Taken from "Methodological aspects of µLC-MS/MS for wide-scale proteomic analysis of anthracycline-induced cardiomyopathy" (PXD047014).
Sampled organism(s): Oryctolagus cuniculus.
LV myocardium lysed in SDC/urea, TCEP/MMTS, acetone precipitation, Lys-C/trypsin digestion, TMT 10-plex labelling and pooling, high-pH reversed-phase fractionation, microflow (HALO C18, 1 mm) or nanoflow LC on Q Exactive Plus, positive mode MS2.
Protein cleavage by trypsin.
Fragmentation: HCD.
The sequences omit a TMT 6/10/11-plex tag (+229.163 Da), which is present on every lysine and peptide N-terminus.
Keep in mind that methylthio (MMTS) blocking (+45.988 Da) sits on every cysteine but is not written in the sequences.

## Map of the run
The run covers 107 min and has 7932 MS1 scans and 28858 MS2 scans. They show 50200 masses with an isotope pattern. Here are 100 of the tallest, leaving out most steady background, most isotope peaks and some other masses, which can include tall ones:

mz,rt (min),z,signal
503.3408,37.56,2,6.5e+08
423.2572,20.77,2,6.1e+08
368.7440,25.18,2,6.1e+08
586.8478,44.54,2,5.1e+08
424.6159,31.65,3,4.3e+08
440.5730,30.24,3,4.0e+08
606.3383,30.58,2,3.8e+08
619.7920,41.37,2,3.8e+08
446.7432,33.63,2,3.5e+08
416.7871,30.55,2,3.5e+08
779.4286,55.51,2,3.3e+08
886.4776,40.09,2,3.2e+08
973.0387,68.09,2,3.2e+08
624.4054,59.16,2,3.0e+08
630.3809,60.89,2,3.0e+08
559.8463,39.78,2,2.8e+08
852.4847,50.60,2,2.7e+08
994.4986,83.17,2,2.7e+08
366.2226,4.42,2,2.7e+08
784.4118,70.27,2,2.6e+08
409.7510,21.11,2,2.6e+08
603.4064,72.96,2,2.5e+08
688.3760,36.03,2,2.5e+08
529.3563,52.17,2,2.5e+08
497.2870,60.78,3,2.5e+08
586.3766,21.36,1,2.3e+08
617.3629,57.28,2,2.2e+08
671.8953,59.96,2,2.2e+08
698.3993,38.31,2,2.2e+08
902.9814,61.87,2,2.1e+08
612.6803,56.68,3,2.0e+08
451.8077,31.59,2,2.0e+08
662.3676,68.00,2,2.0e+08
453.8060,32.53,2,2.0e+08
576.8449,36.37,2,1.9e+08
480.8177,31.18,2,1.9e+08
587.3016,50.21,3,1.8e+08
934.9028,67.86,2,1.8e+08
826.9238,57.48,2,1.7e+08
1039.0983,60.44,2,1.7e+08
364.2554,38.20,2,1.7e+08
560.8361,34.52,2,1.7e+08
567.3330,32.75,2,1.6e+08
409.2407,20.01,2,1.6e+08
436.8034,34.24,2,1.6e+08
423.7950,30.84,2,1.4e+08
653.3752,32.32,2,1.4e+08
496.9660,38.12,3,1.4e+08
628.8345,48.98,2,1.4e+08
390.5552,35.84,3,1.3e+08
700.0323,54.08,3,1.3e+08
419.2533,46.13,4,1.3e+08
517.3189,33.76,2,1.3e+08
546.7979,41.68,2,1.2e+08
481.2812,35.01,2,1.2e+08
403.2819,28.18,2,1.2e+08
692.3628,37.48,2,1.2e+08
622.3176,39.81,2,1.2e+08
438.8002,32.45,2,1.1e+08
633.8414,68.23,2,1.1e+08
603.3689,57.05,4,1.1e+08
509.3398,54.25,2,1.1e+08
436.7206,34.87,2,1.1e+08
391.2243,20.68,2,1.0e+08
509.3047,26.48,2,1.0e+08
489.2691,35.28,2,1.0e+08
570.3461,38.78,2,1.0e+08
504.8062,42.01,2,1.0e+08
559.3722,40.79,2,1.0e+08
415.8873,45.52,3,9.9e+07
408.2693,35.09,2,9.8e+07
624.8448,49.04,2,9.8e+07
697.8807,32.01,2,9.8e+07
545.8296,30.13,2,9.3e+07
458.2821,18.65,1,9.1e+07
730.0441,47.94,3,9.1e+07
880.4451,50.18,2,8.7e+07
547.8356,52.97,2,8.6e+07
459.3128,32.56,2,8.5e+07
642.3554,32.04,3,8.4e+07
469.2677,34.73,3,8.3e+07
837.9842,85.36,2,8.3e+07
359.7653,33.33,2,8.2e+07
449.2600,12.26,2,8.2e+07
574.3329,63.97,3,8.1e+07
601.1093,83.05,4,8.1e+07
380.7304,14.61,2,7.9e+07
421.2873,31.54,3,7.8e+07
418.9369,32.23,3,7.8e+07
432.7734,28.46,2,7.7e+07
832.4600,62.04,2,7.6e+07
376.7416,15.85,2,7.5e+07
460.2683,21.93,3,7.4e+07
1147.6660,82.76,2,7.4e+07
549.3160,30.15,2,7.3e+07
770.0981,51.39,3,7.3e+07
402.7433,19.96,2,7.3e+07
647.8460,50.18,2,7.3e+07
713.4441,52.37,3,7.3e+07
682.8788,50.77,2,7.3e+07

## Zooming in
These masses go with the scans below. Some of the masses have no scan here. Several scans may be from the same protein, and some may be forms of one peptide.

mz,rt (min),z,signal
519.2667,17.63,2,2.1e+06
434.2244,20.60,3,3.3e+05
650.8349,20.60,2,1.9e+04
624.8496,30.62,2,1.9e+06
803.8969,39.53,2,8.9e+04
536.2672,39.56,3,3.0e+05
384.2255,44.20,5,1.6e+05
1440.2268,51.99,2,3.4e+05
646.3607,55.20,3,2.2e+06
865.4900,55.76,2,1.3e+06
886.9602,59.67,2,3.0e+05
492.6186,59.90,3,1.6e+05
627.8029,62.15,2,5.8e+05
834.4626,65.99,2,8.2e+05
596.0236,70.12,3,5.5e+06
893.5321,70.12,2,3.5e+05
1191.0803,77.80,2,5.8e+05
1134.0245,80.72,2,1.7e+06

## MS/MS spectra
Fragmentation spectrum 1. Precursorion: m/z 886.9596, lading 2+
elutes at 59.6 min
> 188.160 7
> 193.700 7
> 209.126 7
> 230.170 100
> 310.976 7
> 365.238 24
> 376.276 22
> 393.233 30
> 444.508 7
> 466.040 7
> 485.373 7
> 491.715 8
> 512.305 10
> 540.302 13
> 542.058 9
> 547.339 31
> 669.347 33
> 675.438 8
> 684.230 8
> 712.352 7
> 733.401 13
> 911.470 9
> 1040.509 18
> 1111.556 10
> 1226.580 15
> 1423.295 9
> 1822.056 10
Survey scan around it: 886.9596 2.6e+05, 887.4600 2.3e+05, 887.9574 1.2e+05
Best candidate: YFEIEEADGNK
Assignment confidence: 99%
Alternative assignments: none
Protein: Oxygen-dependent coproporphyrinogen-III oxidase, mitochondrial (CPOX, G1SJZ8)
Labelled peaks:
230.170  cleaved tag
365.238  a1
376.276  y1
393.233  b1
512.305  a2
540.302  b2
547.339  y3
669.347  b3
733.401  y5
911.470  b5
1040.509  b6
1111.556  b7
1226.580  b8

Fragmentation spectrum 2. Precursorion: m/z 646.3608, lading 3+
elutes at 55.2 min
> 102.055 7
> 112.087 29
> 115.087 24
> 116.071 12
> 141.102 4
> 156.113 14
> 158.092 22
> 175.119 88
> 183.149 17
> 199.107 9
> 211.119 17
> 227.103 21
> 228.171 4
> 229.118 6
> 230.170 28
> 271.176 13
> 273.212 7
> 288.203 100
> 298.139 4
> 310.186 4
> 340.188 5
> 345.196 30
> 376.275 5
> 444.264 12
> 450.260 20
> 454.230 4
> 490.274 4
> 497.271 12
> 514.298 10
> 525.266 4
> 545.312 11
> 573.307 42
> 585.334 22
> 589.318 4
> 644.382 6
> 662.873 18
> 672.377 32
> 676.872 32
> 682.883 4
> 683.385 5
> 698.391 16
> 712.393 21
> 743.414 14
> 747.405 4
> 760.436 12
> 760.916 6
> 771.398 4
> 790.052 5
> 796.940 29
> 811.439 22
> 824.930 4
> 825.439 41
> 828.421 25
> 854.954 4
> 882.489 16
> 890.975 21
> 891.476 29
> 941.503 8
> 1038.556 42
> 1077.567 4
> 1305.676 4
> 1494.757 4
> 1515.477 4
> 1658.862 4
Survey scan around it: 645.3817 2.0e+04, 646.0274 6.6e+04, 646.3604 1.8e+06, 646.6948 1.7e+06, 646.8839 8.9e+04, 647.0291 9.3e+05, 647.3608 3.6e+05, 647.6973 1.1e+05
Best candidate: DVEVARPLGGEAPELR
Assignment confidence: 99%
Alternative assignments: none
Protein: Nestin (NES, G1SFG7)
Labelled peaks:
102.055  immonium E
112.087  immonium R-17
158.092  y1-17
175.119  y1
199.107  internal PE-28
227.103  internal PE
229.118  internal VE
230.170  cleaved tag
271.176  y2-17
288.203  y2
298.139  internal EAP
340.188  internal PEL
345.196  b1
444.264  b2
450.260  b6^2
454.230  internal PLGGE
490.274  b7-17^2
497.271  y4-17
514.298  y4
525.266  internal PLGGEA
545.312  a3
573.307  b3
585.334  y5
589.318  y11-17^2
644.382  a4
672.377  b4
676.872  b11^2
682.883  y13^2
683.385  y13^2+i
712.393  b12^2
743.414  b5
747.405  y14^2
760.916  b13^2
771.398  y7
796.940  y15^2
825.439  b14^2
828.421  y8
882.489  b6-17
941.503  y9
1038.556  y10

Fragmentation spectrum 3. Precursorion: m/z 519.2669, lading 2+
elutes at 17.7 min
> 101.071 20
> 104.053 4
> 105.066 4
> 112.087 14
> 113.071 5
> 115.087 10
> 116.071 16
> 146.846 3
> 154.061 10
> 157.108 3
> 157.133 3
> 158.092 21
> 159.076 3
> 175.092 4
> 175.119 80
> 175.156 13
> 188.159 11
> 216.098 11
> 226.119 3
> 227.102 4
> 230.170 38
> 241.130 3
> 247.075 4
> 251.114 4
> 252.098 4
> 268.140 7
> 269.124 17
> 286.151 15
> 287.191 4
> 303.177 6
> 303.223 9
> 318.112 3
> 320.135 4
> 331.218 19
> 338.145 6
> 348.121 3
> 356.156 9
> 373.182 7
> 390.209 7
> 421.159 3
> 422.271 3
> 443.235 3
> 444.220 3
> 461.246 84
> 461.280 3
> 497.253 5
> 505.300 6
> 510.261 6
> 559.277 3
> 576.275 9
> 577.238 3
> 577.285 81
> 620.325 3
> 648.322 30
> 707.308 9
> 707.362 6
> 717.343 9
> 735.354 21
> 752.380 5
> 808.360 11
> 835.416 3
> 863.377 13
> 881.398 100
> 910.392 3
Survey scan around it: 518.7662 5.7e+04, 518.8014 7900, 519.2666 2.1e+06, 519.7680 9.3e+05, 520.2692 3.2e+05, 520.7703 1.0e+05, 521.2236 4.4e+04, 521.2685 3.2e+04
Best candidate: TMDASQR
Assignment confidence: 99%
Alternative assignments: none
Protein: a variant or close relative of Aldehyde dehydrogenase 1A1 (ALDH1A1, Q8MI17)
Labelled peaks:
101.071  immonium Q
104.053  immonium M
112.087  immonium R-17
157.108  y1-18
158.092  y1-17
159.076  internal AS
175.119  y1
216.098  internal SQ
230.170  cleaved tag
247.075  internal MD
286.151  y2-17
303.177  y2
303.223  a1
318.112  internal MDA
331.218  b1
373.182  y3-17
390.209  y3
443.235  y4-18
444.220  y4-17
461.246  y4
510.261  parent-18^2
559.277  b3-18
576.275  y5
577.285  b3
620.325  a4
648.322  b4
707.308  y6
707.362  a5
717.343  b5-18
735.354  b5

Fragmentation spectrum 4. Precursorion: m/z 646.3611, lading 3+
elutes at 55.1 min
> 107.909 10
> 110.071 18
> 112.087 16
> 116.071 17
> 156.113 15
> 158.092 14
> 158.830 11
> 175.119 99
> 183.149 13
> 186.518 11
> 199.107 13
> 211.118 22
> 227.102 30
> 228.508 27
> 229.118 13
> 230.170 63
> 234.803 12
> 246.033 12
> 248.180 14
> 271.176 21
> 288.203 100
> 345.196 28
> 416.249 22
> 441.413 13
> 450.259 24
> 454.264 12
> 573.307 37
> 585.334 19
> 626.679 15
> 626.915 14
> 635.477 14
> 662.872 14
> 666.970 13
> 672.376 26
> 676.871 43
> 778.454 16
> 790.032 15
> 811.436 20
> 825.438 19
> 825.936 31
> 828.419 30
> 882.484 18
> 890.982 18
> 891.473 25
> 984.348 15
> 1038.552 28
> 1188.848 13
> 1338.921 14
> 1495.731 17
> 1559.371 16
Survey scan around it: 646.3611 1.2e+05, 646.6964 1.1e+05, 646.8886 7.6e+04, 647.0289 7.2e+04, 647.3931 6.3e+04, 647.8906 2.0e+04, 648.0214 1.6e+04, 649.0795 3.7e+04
Same precursor as scan 2 and at about the same time. Recurring here: that scan's b6^2, b11^2, b14^2, y1, y2, y5, y8 and y10.
Best candidate: DVEVARPLGGEAPELR
Assignment confidence: 99%
Alternative assignments: none
Protein: Nestin (NES, G1SFG7)
Labelled peaks:
112.087  immonium R-17
158.092  y1-17
175.119  y1
199.107  internal PE-28
227.102  internal PE
229.118  internal VE
230.170  cleaved tag
271.176  y2-17
288.203  y2
345.196  b1
450.259  b6^2
573.307  b3
585.334  y5
672.376  b4
676.871  b11^2
825.438  b14^2
825.936  b14^2+i
828.419  y8
882.484  b6-17
1038.552  y10

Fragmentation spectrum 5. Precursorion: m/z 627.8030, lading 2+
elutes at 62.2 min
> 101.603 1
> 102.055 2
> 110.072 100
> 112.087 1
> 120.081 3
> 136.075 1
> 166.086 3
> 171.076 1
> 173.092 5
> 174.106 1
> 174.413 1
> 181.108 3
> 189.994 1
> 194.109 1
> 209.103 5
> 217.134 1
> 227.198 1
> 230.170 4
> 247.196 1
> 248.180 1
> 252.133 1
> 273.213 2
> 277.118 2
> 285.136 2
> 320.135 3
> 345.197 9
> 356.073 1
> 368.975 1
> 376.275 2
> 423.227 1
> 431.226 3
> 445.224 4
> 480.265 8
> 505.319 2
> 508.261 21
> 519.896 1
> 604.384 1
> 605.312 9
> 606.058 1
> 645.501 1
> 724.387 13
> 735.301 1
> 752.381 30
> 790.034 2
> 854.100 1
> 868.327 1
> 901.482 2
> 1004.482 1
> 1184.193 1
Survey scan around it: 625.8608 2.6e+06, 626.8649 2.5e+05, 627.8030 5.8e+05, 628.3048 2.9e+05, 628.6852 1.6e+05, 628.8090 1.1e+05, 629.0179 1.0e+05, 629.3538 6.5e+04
Best candidate: DYPFHAEF
Assignment confidence: 70%
Alternative assignments: other, 30%
Protein: Aldo-keto reductase family 1 member B1 (AKR1B1, P15122), if the peptide is right
Labelled peaks:
102.055  immonium E
110.072  immonium H
120.081  immonium F
136.075  immonium Y
166.086  y1
181.108  internal HA-28
209.103  internal HA
230.170  cleaved tag
277.118  y2-18
285.136  internal FH
345.197  b1
445.224  b5^2
480.265  a2
508.261  b2
605.312  b3
724.387  a4
752.381  b4

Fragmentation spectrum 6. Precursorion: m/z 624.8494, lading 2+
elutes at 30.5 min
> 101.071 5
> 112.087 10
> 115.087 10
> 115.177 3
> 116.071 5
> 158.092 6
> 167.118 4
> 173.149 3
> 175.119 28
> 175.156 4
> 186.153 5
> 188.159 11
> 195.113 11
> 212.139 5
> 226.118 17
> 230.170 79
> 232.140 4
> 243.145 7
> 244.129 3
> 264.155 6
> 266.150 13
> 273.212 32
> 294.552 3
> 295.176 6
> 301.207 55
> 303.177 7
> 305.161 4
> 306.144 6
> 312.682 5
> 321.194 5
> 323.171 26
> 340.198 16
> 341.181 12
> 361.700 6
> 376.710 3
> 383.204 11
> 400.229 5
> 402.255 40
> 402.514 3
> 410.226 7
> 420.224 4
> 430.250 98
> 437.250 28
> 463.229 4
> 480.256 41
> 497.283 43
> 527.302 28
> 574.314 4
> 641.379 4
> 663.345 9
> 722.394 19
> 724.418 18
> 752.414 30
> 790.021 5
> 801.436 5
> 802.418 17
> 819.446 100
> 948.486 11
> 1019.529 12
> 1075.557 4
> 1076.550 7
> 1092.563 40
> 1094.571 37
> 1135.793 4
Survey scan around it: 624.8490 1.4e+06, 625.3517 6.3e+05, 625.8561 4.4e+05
Best candidate: AEPPQPPAGR
Assignment confidence: 99%
Alternative assignments: none
Protein: Nestin (NES, G1SFG7)
Labelled peaks:
101.071  immonium Q
112.087  immonium R-17
158.092  y1-17
167.118  internal PP-28
175.119  y1
195.113  internal PP
226.118  internal PQ
230.170  cleaved tag
232.140  y2
266.150  internal PPA
273.212  a1
301.207  b1
303.177  y3
323.171  internal PPQ
361.700  y7^2
383.204  y4-17
400.229  y4
402.255  a2
410.226  y8^2
420.224  internal PPQP
430.250  b2
480.256  y5-17
497.283  y5
527.302  b3
722.394  y7
724.418  a5
752.414  b5
802.418  y8-17
819.446  y8
948.486  y9

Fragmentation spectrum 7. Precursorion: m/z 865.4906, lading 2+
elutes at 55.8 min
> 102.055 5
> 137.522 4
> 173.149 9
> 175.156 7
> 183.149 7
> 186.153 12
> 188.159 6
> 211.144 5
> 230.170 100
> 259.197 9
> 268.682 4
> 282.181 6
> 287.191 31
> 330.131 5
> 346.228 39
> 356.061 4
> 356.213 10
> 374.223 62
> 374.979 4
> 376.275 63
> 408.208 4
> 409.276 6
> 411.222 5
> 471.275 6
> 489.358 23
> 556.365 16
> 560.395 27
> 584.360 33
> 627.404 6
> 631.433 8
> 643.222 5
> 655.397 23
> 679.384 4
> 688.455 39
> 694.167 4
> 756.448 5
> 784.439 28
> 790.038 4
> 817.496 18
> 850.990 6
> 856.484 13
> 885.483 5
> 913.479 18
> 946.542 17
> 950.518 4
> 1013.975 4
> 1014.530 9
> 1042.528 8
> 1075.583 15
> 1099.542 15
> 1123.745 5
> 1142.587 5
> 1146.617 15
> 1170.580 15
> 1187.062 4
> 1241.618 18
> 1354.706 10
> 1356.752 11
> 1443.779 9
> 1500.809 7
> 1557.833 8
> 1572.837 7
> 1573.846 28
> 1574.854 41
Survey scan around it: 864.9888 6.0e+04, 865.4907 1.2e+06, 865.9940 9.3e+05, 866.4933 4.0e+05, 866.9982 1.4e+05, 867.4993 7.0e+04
Best candidate: GSPLAEEEGAALK
Assignment confidence: 99%
Alternative assignments: none
Protein: Nestin (NES, G1SFG7)
Labelled peaks:
102.055  immonium E
183.149  internal PL-28
211.144  internal PL
230.170  cleaved tag
259.197  a1
282.181  internal PLA
287.191  b1
330.131  internal AEE
346.228  a2
356.213  b2-18
374.223  b2
376.275  y1
411.222  internal PLAE
471.275  b3
489.358  y2
556.365  a4
560.395  y3
584.360  b4
627.404  a5
631.433  y4
655.397  b5
688.455  y5
756.448  a6
784.439  b6
817.496  y6
856.484  parent-18^2
885.483  a7
913.479  b7
946.542  y7
1014.530  a8
1042.528  b8
1075.583  y8
1099.542  b9
1142.587  a10
1146.617  y9
1170.580  b10
1241.618  b11
1354.706  b12
1356.752  y11
1443.779  y12

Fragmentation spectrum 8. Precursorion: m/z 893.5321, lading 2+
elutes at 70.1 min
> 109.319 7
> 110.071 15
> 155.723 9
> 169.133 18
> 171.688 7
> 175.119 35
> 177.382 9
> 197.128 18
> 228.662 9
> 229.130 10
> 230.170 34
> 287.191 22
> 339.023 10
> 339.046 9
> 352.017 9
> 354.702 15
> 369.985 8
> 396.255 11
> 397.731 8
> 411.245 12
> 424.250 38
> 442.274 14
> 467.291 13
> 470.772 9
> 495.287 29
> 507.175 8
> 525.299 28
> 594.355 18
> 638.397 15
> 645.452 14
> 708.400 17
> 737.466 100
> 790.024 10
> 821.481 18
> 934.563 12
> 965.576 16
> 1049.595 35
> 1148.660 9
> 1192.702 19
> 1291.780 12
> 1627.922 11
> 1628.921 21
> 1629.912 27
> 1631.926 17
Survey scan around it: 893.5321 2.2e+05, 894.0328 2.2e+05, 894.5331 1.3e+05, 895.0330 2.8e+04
Best candidate: GHAVNLLDVPVPVAR
Assignment confidence: 99%
Alternative assignments: none
Protein: Dynamin-1-like protein (DNM1L, A0A5F9D7H7)
Labelled peaks:
110.071  immonium H
169.133  internal VP-28
175.119  y1
197.128  internal VP
229.130  y2-17
230.170  cleaved tag
287.191  b1
396.255  a2
424.250  b2
442.274  y4
467.291  a3
495.287  b3
525.299  b8^2
594.355  b4
638.397  y6
708.400  b5
737.466  y7
821.481  b6
934.563  b7
965.576  y9
1049.595  b8
1148.660  b9
1192.702  y11
1291.780  y12

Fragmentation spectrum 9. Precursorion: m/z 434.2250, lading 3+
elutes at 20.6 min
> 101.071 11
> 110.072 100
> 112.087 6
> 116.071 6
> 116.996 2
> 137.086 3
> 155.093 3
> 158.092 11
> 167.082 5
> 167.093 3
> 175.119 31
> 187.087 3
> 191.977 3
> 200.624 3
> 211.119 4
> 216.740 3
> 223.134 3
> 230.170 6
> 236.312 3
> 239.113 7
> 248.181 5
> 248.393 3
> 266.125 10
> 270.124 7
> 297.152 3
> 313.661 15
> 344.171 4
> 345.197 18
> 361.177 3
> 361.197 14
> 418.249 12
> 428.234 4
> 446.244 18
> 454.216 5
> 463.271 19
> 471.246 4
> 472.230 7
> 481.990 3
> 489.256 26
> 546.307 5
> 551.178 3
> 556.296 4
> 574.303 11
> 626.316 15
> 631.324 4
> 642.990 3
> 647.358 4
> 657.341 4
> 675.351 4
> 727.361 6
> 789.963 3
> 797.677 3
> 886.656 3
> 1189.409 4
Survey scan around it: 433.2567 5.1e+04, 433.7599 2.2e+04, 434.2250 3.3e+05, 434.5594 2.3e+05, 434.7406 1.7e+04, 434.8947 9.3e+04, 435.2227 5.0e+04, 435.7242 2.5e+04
Best candidate: DTQTHQWR
Assignment confidence: 99%
Alternative assignments: none
Protein: Macrophage-expressed gene 1 protein (MPEG1, G1T8M5)
Labelled peaks:
101.071  immonium Q
110.072  immonium H
112.087  immonium R-17
158.092  y1-17
175.119  y1
211.119  internal TH-28
230.170  cleaved tag
239.113  internal TH
266.125  internal HQ
313.661  y4^2
344.171  y2-17
345.197  b1
361.197  y2
418.249  a2
428.234  b2-18
446.244  b2
471.246  y3-18
472.230  y3-17
489.256  y3
546.307  a3
556.296  b3-18
574.303  b3
626.316  y4
647.358  a4
657.341  b4-18
675.351  b4
727.361  y5

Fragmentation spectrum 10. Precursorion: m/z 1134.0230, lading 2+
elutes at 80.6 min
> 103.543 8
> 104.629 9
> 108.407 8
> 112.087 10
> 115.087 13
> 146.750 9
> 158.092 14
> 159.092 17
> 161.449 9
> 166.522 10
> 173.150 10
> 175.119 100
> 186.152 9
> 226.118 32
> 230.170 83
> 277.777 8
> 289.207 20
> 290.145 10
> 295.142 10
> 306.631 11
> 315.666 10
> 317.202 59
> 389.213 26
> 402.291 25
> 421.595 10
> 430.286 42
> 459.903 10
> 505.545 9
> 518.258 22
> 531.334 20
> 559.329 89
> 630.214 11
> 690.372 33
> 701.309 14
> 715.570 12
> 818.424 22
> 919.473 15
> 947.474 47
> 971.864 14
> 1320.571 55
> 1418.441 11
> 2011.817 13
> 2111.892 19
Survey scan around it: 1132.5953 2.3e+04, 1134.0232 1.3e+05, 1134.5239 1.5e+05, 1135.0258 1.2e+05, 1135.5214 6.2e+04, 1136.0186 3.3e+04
Best candidate: SLEMQEPQWCLEEVDR
Assignment confidence: 99%
Alternative assignments: none
Protein: Nestin (NES, G1SFG7)
Labelled peaks:
112.087  immonium R-17
158.092  y1-17
159.092  immonium W
175.119  y1
226.118  internal PQ
230.170  cleaved tag
289.207  a1
290.145  y2
317.202  b1
389.213  y3
402.291  a2
430.286  b2
518.258  y4
531.334  a3
559.329  b3
690.372  b4
818.424  b5
919.473  a6
947.474  b6
1320.571  y10

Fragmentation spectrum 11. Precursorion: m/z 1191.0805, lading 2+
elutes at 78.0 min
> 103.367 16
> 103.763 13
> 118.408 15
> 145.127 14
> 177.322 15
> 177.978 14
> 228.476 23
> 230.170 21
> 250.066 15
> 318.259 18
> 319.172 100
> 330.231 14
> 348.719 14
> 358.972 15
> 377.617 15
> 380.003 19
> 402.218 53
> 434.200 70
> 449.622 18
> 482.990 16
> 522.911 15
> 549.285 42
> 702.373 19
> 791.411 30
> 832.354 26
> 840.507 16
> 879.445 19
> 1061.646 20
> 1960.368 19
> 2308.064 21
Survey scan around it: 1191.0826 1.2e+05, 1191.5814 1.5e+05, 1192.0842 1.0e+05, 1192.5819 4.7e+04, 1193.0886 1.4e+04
Best candidate: GDFLESETVGVSVPWDDGSR
Assignment confidence: 90%
Alternative assignments: none
Protein: Nestin (NES, G1SFG7)
Labelled peaks:
230.170  cleaved tag
319.172  y3
402.218  b2
434.200  y4
549.285  b3
791.411  b5
832.354  y7

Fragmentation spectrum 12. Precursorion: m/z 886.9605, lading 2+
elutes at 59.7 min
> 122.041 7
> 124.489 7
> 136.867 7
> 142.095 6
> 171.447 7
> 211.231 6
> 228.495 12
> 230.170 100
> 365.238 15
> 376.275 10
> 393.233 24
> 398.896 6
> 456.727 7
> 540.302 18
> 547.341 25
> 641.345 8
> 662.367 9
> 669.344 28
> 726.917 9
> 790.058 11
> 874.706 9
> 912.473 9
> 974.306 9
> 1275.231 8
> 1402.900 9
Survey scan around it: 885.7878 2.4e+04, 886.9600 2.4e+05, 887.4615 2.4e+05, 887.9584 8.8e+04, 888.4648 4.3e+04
Same precursor as scan 1 and at about the same time. Shared peaks include that scan's b1, b2, b3, y1 and y3.
Best candidate: YFEIEEADGNK
Assignment confidence: 99%
Alternative assignments: none
Protein: Oxygen-dependent coproporphyrinogen-III oxidase, mitochondrial (CPOX, G1SJZ8)
Labelled peaks:
230.170  cleaved tag
365.238  a1
376.275  y1
393.233  b1
540.302  b2
547.341  y3
641.345  a3
662.367  y4
669.344  b3

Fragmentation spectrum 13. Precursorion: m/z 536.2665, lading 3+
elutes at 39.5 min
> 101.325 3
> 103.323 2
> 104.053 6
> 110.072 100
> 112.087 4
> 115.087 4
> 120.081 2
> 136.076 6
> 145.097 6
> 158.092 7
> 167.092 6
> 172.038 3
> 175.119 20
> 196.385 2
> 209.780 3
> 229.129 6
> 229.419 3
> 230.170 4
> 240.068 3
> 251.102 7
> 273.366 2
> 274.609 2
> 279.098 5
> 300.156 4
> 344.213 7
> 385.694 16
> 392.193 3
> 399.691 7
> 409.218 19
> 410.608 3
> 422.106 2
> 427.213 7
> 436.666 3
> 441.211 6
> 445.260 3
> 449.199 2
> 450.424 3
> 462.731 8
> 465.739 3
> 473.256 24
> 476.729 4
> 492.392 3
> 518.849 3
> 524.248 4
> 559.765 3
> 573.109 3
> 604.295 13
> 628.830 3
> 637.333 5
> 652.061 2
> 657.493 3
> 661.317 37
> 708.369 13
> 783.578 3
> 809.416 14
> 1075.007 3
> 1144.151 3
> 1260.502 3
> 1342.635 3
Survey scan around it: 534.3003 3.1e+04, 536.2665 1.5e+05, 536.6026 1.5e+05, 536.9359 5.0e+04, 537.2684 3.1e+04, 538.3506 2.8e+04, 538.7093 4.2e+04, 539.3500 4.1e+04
Best candidate: NEMGHTALDYAR
Assignment confidence: 99%
Alternative assignments: none
Protein: Mitochondrial disaggregase (CLPB, A0A5F9DAJ7)
Labelled peaks:
104.053  immonium M
110.072  immonium H
112.087  immonium R-17
136.076  immonium Y
158.092  y1-17
175.119  y1
229.129  y2-17
230.170  cleaved tag
251.102  internal DY-28
279.098  internal DY
300.156  internal ALD
344.213  b1
392.193  y3-17
399.691  b5^2
409.218  y3
441.211  b6-18^2
445.260  a2
473.256  b2
476.729  b7-18^2
524.248  y4
604.295  b3
637.333  y5
661.317  b4
708.369  y6
809.416  y7

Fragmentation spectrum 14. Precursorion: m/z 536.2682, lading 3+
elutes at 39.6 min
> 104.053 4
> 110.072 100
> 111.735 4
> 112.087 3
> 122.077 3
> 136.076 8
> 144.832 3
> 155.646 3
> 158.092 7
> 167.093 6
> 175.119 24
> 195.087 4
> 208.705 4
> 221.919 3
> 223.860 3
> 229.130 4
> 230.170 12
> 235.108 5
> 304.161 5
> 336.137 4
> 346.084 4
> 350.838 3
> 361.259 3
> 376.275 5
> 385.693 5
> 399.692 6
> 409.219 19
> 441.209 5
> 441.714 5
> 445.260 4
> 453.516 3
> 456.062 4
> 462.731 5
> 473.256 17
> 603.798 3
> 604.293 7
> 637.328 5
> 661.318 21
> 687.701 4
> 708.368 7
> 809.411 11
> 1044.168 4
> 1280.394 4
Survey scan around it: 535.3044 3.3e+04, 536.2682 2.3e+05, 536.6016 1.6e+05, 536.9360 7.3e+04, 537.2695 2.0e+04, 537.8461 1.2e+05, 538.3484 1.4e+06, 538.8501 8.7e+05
The same precursor as scan 13 and at about the same time. Shared peaks include that scan's b3, b4, b5^2, y1, y3, y5, y6 and y7.
Best candidate: NEMGHTALDYAR
Assignment confidence: 99%
Alternative assignments: none
Protein: Mitochondrial disaggregase (CLPB, A0A5F9DAJ7)
Labelled peaks:
104.053  immonium M
110.072  immonium H
112.087  immonium R-17
136.076  immonium Y
158.092  y1-17
167.093  internal GH-28
175.119  y1
195.087  internal GH
229.130  y2-17
230.170  cleaved tag
235.108  internal YA
399.692  b5^2
409.219  y3
441.209  b6-18^2
441.714  b6-18^2+i
445.260  a2
473.256  b2
604.293  b3
637.328  y5
661.318  b4
708.368  y6
809.411  y7

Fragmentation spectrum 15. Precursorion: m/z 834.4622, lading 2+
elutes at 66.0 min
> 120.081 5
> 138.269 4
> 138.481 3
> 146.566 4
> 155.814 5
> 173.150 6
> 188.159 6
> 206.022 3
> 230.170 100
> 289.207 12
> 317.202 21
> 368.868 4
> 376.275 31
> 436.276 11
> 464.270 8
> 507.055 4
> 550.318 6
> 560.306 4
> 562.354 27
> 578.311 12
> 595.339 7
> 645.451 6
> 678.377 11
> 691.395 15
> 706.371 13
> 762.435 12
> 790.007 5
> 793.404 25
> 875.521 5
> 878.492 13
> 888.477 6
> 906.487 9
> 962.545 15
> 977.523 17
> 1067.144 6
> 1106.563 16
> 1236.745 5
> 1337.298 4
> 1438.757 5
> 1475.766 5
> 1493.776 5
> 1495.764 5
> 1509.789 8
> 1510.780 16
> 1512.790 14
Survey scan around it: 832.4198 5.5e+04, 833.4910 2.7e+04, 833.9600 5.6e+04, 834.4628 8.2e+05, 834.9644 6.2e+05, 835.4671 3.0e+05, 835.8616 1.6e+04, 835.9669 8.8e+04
Best candidate: SFNQSLAEWK
Assignment confidence: 99%
Alternative assignments: none
Protein: Sodium/potassium-transporting ATPase subunit beta-3 (ATP1B3, Q9GLC3)
Labelled peaks:
120.081  immonium F
230.170  cleaved tag
289.207  a1
317.202  b1
376.275  y1
436.276  a2
464.270  b2
550.318  a3
560.306  b3-18
562.354  y2
578.311  b3
678.377  a4
691.395  y3
706.371  b4
762.435  y4
793.404  b5
875.521  y5
878.492  a6
888.477  b6-18
906.487  b6
962.545  y6
977.523  b7
1106.563  b8

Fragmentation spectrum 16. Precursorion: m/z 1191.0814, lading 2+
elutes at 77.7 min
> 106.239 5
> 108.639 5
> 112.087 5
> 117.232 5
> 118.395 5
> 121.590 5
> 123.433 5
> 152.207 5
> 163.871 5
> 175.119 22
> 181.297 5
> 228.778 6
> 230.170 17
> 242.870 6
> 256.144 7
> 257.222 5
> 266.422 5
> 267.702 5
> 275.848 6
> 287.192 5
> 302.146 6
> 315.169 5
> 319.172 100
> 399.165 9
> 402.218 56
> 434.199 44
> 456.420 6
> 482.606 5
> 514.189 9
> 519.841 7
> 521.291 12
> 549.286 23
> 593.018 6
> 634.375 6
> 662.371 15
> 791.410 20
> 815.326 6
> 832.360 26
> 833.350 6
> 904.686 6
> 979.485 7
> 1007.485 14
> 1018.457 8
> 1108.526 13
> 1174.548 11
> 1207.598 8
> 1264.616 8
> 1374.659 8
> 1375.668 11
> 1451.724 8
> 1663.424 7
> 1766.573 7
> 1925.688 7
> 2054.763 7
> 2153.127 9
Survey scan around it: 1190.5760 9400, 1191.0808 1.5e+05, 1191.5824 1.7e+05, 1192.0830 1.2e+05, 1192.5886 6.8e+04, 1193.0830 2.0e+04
The same precursor as scan 11 and at about the same time. Recurring here: scan 11's b2, b3, b5, y3, y4 and y7.
Best candidate: GDFLESETVGVSVPWDDGSR
Assignment confidence: 99%
Alternative assignments: none
Protein: Nestin (NES, G1SFG7)
Labelled peaks:
112.087  immonium R-17
175.119  y1
230.170  cleaved tag
287.192  b1
302.146  y3-17
319.172  y3
399.165  internal PWD
402.218  b2
434.199  y4
514.189  internal PWDD
521.291  a3
549.286  b3
634.375  a4
662.371  b4
791.410  b5
815.326  y7-17
832.360  y7
1007.485  b7
1018.457  y9
1108.526  b8
1174.548  y11
1207.598  b9
1264.616  b10
1374.659  y13
1375.668  y13+i

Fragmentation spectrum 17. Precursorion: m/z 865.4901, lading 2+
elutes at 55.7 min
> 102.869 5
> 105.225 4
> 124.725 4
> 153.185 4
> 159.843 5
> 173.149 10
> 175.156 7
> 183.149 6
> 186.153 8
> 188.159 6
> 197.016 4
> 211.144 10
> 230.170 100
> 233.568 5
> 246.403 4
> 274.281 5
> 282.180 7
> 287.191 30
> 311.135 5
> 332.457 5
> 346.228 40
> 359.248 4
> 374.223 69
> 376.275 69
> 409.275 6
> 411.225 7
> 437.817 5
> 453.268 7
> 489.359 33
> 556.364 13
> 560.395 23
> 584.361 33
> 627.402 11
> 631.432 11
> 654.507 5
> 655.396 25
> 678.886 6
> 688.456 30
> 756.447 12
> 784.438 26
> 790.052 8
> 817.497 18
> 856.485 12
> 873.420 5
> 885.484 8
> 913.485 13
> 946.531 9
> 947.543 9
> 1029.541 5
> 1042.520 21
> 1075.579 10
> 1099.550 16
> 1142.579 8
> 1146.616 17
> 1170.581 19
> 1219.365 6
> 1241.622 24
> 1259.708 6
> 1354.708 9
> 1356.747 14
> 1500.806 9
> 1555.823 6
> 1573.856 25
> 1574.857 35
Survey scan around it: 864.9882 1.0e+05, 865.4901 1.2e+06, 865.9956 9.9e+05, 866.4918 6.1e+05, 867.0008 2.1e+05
The same precursor as scan 7 and at about the same time. Shared peaks include scan 7's y3, y4, y5, y6, y7, y8, y9 and y11.
Best candidate: GSPLAEEEGAALK
Assignment confidence: 99%
Alternative assignments: none
Protein: Nestin (NES, G1SFG7)
Labelled peaks:
183.149  internal PL-28
211.144  internal PL
230.170  cleaved tag
282.180  internal PLA
287.191  b1
346.228  a2
359.248  y1-17
374.223  b2
376.275  y1
411.225  internal PLAE
453.268  b3-18
489.359  y2
556.364  a4
560.395  y3
584.361  b4
627.402  a5
631.432  y4
655.396  b5
678.886  y11^2
688.456  y5
756.447  a6
784.438  b6
817.497  y6
856.485  parent-18^2
885.484  a7
913.485  b7
946.531  y7
1042.520  b8
1075.579  y8
1099.550  b9
1146.616  y9
1170.581  b10
1241.622  b11
1259.708  y10
1354.708  b12
1356.747  y11

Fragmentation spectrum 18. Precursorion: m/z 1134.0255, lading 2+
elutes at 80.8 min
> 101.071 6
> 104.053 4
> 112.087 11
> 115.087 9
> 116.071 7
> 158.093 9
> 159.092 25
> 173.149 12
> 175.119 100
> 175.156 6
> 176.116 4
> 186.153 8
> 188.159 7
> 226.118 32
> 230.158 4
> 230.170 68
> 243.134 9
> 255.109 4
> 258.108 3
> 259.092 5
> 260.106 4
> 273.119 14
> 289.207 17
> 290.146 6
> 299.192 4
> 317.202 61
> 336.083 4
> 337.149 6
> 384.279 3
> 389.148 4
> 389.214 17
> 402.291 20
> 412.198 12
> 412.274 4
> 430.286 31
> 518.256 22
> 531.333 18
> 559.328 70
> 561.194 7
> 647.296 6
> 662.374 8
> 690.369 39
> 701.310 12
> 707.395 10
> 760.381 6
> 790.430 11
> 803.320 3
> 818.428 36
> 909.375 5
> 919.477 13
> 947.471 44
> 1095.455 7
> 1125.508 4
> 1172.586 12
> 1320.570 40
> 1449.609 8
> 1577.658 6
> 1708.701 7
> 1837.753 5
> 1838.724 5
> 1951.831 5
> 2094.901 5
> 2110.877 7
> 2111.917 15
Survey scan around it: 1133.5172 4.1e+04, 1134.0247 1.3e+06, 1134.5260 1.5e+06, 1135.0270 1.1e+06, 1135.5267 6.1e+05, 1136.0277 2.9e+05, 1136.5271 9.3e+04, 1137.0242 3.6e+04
The same precursor as scan 10 and at about the same time. The peaks in common include that scan's b4, b5, b6, y1, y2, y3, y4 and y10.
Best candidate: SLEMQEPQWCLEEVDR
Assignment confidence: 99%
Alternative assignments: none
Protein: Nestin (NES, G1SFG7)
Labelled peaks:
101.071  immonium Q
104.053  immonium M
112.087  immonium R-17
158.093  y1-17
159.092  immonium W
175.119  y1
226.118  internal PQ
230.170  cleaved tag
243.134  internal LE
258.108  internal QE
259.092  internal EE
260.106  internal MQ
273.119  y2-17
289.207  a1
290.146  y2
317.202  b1
336.083  internal WC
389.148  internal EMQ
389.214  y3
402.291  a2
412.198  internal PQW
412.274  b2-18
430.286  b2
518.256  y4
531.333  a3
559.328  b3
561.194  internal PQWC
647.296  y5
662.374  a4
690.369  b4
760.381  y6
790.430  a5
803.320  internal PQWCLE
818.428  b5
909.375  y7
919.477  a6
947.471  b6
1095.455  y8
1125.508  parent-17^2
1172.586  b8
1320.570  y10
1449.609  y11
1577.658  y12
1708.701  y13
1837.753  y14

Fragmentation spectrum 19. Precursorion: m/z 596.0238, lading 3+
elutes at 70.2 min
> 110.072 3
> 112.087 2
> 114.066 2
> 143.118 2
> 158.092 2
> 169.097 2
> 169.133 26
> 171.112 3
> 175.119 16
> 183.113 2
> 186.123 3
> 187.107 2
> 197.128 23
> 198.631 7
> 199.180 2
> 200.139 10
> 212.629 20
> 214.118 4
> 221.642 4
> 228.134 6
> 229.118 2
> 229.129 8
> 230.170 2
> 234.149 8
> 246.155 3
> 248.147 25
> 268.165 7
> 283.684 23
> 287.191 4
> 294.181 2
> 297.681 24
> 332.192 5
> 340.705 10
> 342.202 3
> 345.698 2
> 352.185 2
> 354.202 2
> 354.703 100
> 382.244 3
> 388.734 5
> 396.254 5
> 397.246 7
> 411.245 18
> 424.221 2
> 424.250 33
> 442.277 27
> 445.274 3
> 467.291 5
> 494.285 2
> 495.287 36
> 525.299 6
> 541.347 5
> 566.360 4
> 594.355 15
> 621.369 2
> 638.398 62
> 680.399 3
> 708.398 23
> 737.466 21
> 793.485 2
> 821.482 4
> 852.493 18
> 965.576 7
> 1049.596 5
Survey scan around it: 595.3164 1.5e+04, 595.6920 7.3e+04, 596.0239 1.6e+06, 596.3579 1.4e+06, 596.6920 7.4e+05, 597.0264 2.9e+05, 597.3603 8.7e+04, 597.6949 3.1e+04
The same neutral mass as scan 8, at another charge and at about the same time. The peaks in common include scan 8's b6, b8, b8^2, y1, y4, y6, y7 and y9.
Best candidate: GHAVNLLDVPVPVAR
Assignment confidence: 99%
Alternative assignments: none
Protein: Dynamin-1-like protein (DNM1L, A0A5F9D7H7)
Labelled peaks:
110.072  immonium H
112.087  immonium R-17
143.118  internal AV-28
158.092  y1-17
169.133  internal VP-28
171.112  internal AV
175.119  y1
186.123  internal VN-28
197.128  internal VP
200.139  internal NL-28
212.629  b2^2
214.118  internal VN
221.642  y4^2
228.134  internal NL
229.118  internal LD
229.129  y2-17
230.170  cleaved tag
246.155  y2
248.147  b3^2
268.165  internal PVA
287.191  b1
294.181  internal PVP
297.681  b4^2
342.202  internal LLD
345.698  b5-18^2
354.703  b5^2
396.254  a2
411.245  b6^2
424.250  b2
442.277  y4
467.291  a3
495.287  b3
525.299  b8^2
541.347  y5
566.360  a4
594.355  b4
621.369  y6-17
638.398  y6
680.399  a5
708.398  b5
737.466  y7
793.485  a6
821.482  b6
852.493  y8
965.576  y9
1049.596  b8

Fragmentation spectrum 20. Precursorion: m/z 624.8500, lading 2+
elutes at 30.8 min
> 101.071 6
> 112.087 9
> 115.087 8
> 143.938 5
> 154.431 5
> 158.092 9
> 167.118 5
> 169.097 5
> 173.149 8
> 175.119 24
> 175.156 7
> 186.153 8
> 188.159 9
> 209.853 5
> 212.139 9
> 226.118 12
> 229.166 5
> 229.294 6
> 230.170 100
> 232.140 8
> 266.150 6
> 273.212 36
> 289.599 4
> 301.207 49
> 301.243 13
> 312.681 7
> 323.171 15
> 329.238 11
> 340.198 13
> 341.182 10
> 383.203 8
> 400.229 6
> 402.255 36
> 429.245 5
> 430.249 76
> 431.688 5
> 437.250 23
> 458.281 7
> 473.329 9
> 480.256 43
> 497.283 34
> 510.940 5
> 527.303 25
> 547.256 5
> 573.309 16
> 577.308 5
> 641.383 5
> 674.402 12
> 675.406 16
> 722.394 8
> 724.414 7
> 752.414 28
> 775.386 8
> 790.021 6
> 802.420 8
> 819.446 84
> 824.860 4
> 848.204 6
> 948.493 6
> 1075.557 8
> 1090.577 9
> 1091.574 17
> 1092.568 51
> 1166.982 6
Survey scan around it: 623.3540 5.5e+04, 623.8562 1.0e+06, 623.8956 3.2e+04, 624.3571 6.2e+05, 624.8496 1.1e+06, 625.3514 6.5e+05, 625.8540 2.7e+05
Same precursor as scan 6 and at about the same time. Shared peaks include scan 6's b5, y1, y2, y4, y5, y7, y8 and y9.
Best candidate: AEPPQPPAGR
Assignment confidence: 99%
Alternative assignments: none
Protein: Nestin (NES, G1SFG7)
Labelled peaks:
101.071  immonium Q
112.087  immonium R-17
158.092  y1-17
169.097  internal PA
175.119  y1
226.118  internal PQ
230.170  cleaved tag
232.140  y2
266.150  internal PPA
273.212  a1
301.207  b1
323.171  internal PPQ
383.203  y4-17
400.229  y4
402.255  a2
430.249  b2
480.256  y5-17
497.283  y5
527.303  b3
722.394  y7
724.414  a5
752.414  b5
802.420  y8-17
819.446  y8
948.493  y9

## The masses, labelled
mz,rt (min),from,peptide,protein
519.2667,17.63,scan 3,TMDASQR,a variant or close relative of ALDH1A1
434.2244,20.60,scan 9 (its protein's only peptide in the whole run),DTQTHQWR,MPEG1 (rests on one peptide)
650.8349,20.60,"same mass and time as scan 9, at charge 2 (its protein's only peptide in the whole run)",DTQTHQWR,MPEG1 (rests on one peptide)
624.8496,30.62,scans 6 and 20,AEPPQPPAGR,NES
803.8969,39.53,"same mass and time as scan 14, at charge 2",NEMGHTALDYAR,CLPB
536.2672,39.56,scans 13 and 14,NEMGHTALDYAR,CLPB
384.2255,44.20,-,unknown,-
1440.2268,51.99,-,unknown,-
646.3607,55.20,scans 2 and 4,DVEVARPLGGEAPELR,NES
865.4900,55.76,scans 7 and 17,GSPLAEEEGAALK,NES
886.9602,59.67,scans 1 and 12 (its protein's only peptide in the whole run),YFEIEEADGNK,CPOX (rests on one peptide)
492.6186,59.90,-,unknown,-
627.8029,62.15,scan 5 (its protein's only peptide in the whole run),DYPFHAEF (uncertain),"AKR1B1, if the peptide is right (rests on one peptide)"
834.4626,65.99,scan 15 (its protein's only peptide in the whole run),SFNQSLAEWK,ATP1B3 (rests on one peptide)
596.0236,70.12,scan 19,GHAVNLLDVPVPVAR,DNM1L
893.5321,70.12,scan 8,GHAVNLLDVPVPVAR,DNM1L
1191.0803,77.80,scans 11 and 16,GDFLESETVGVSVPWDDGSR,NES
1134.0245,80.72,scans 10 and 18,SLEMQEPQWCLEEVDR,NES

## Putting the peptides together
- Scans 2, 4, 6, 7, 10, 11, 16, 17, 18 and 20: 5 peptides of Nestin (NES, G1SFG7). These scans cover residues 595-610, 793-808, 1035-1044, 1324-1343 and 1445-1457 of its 1490 residues.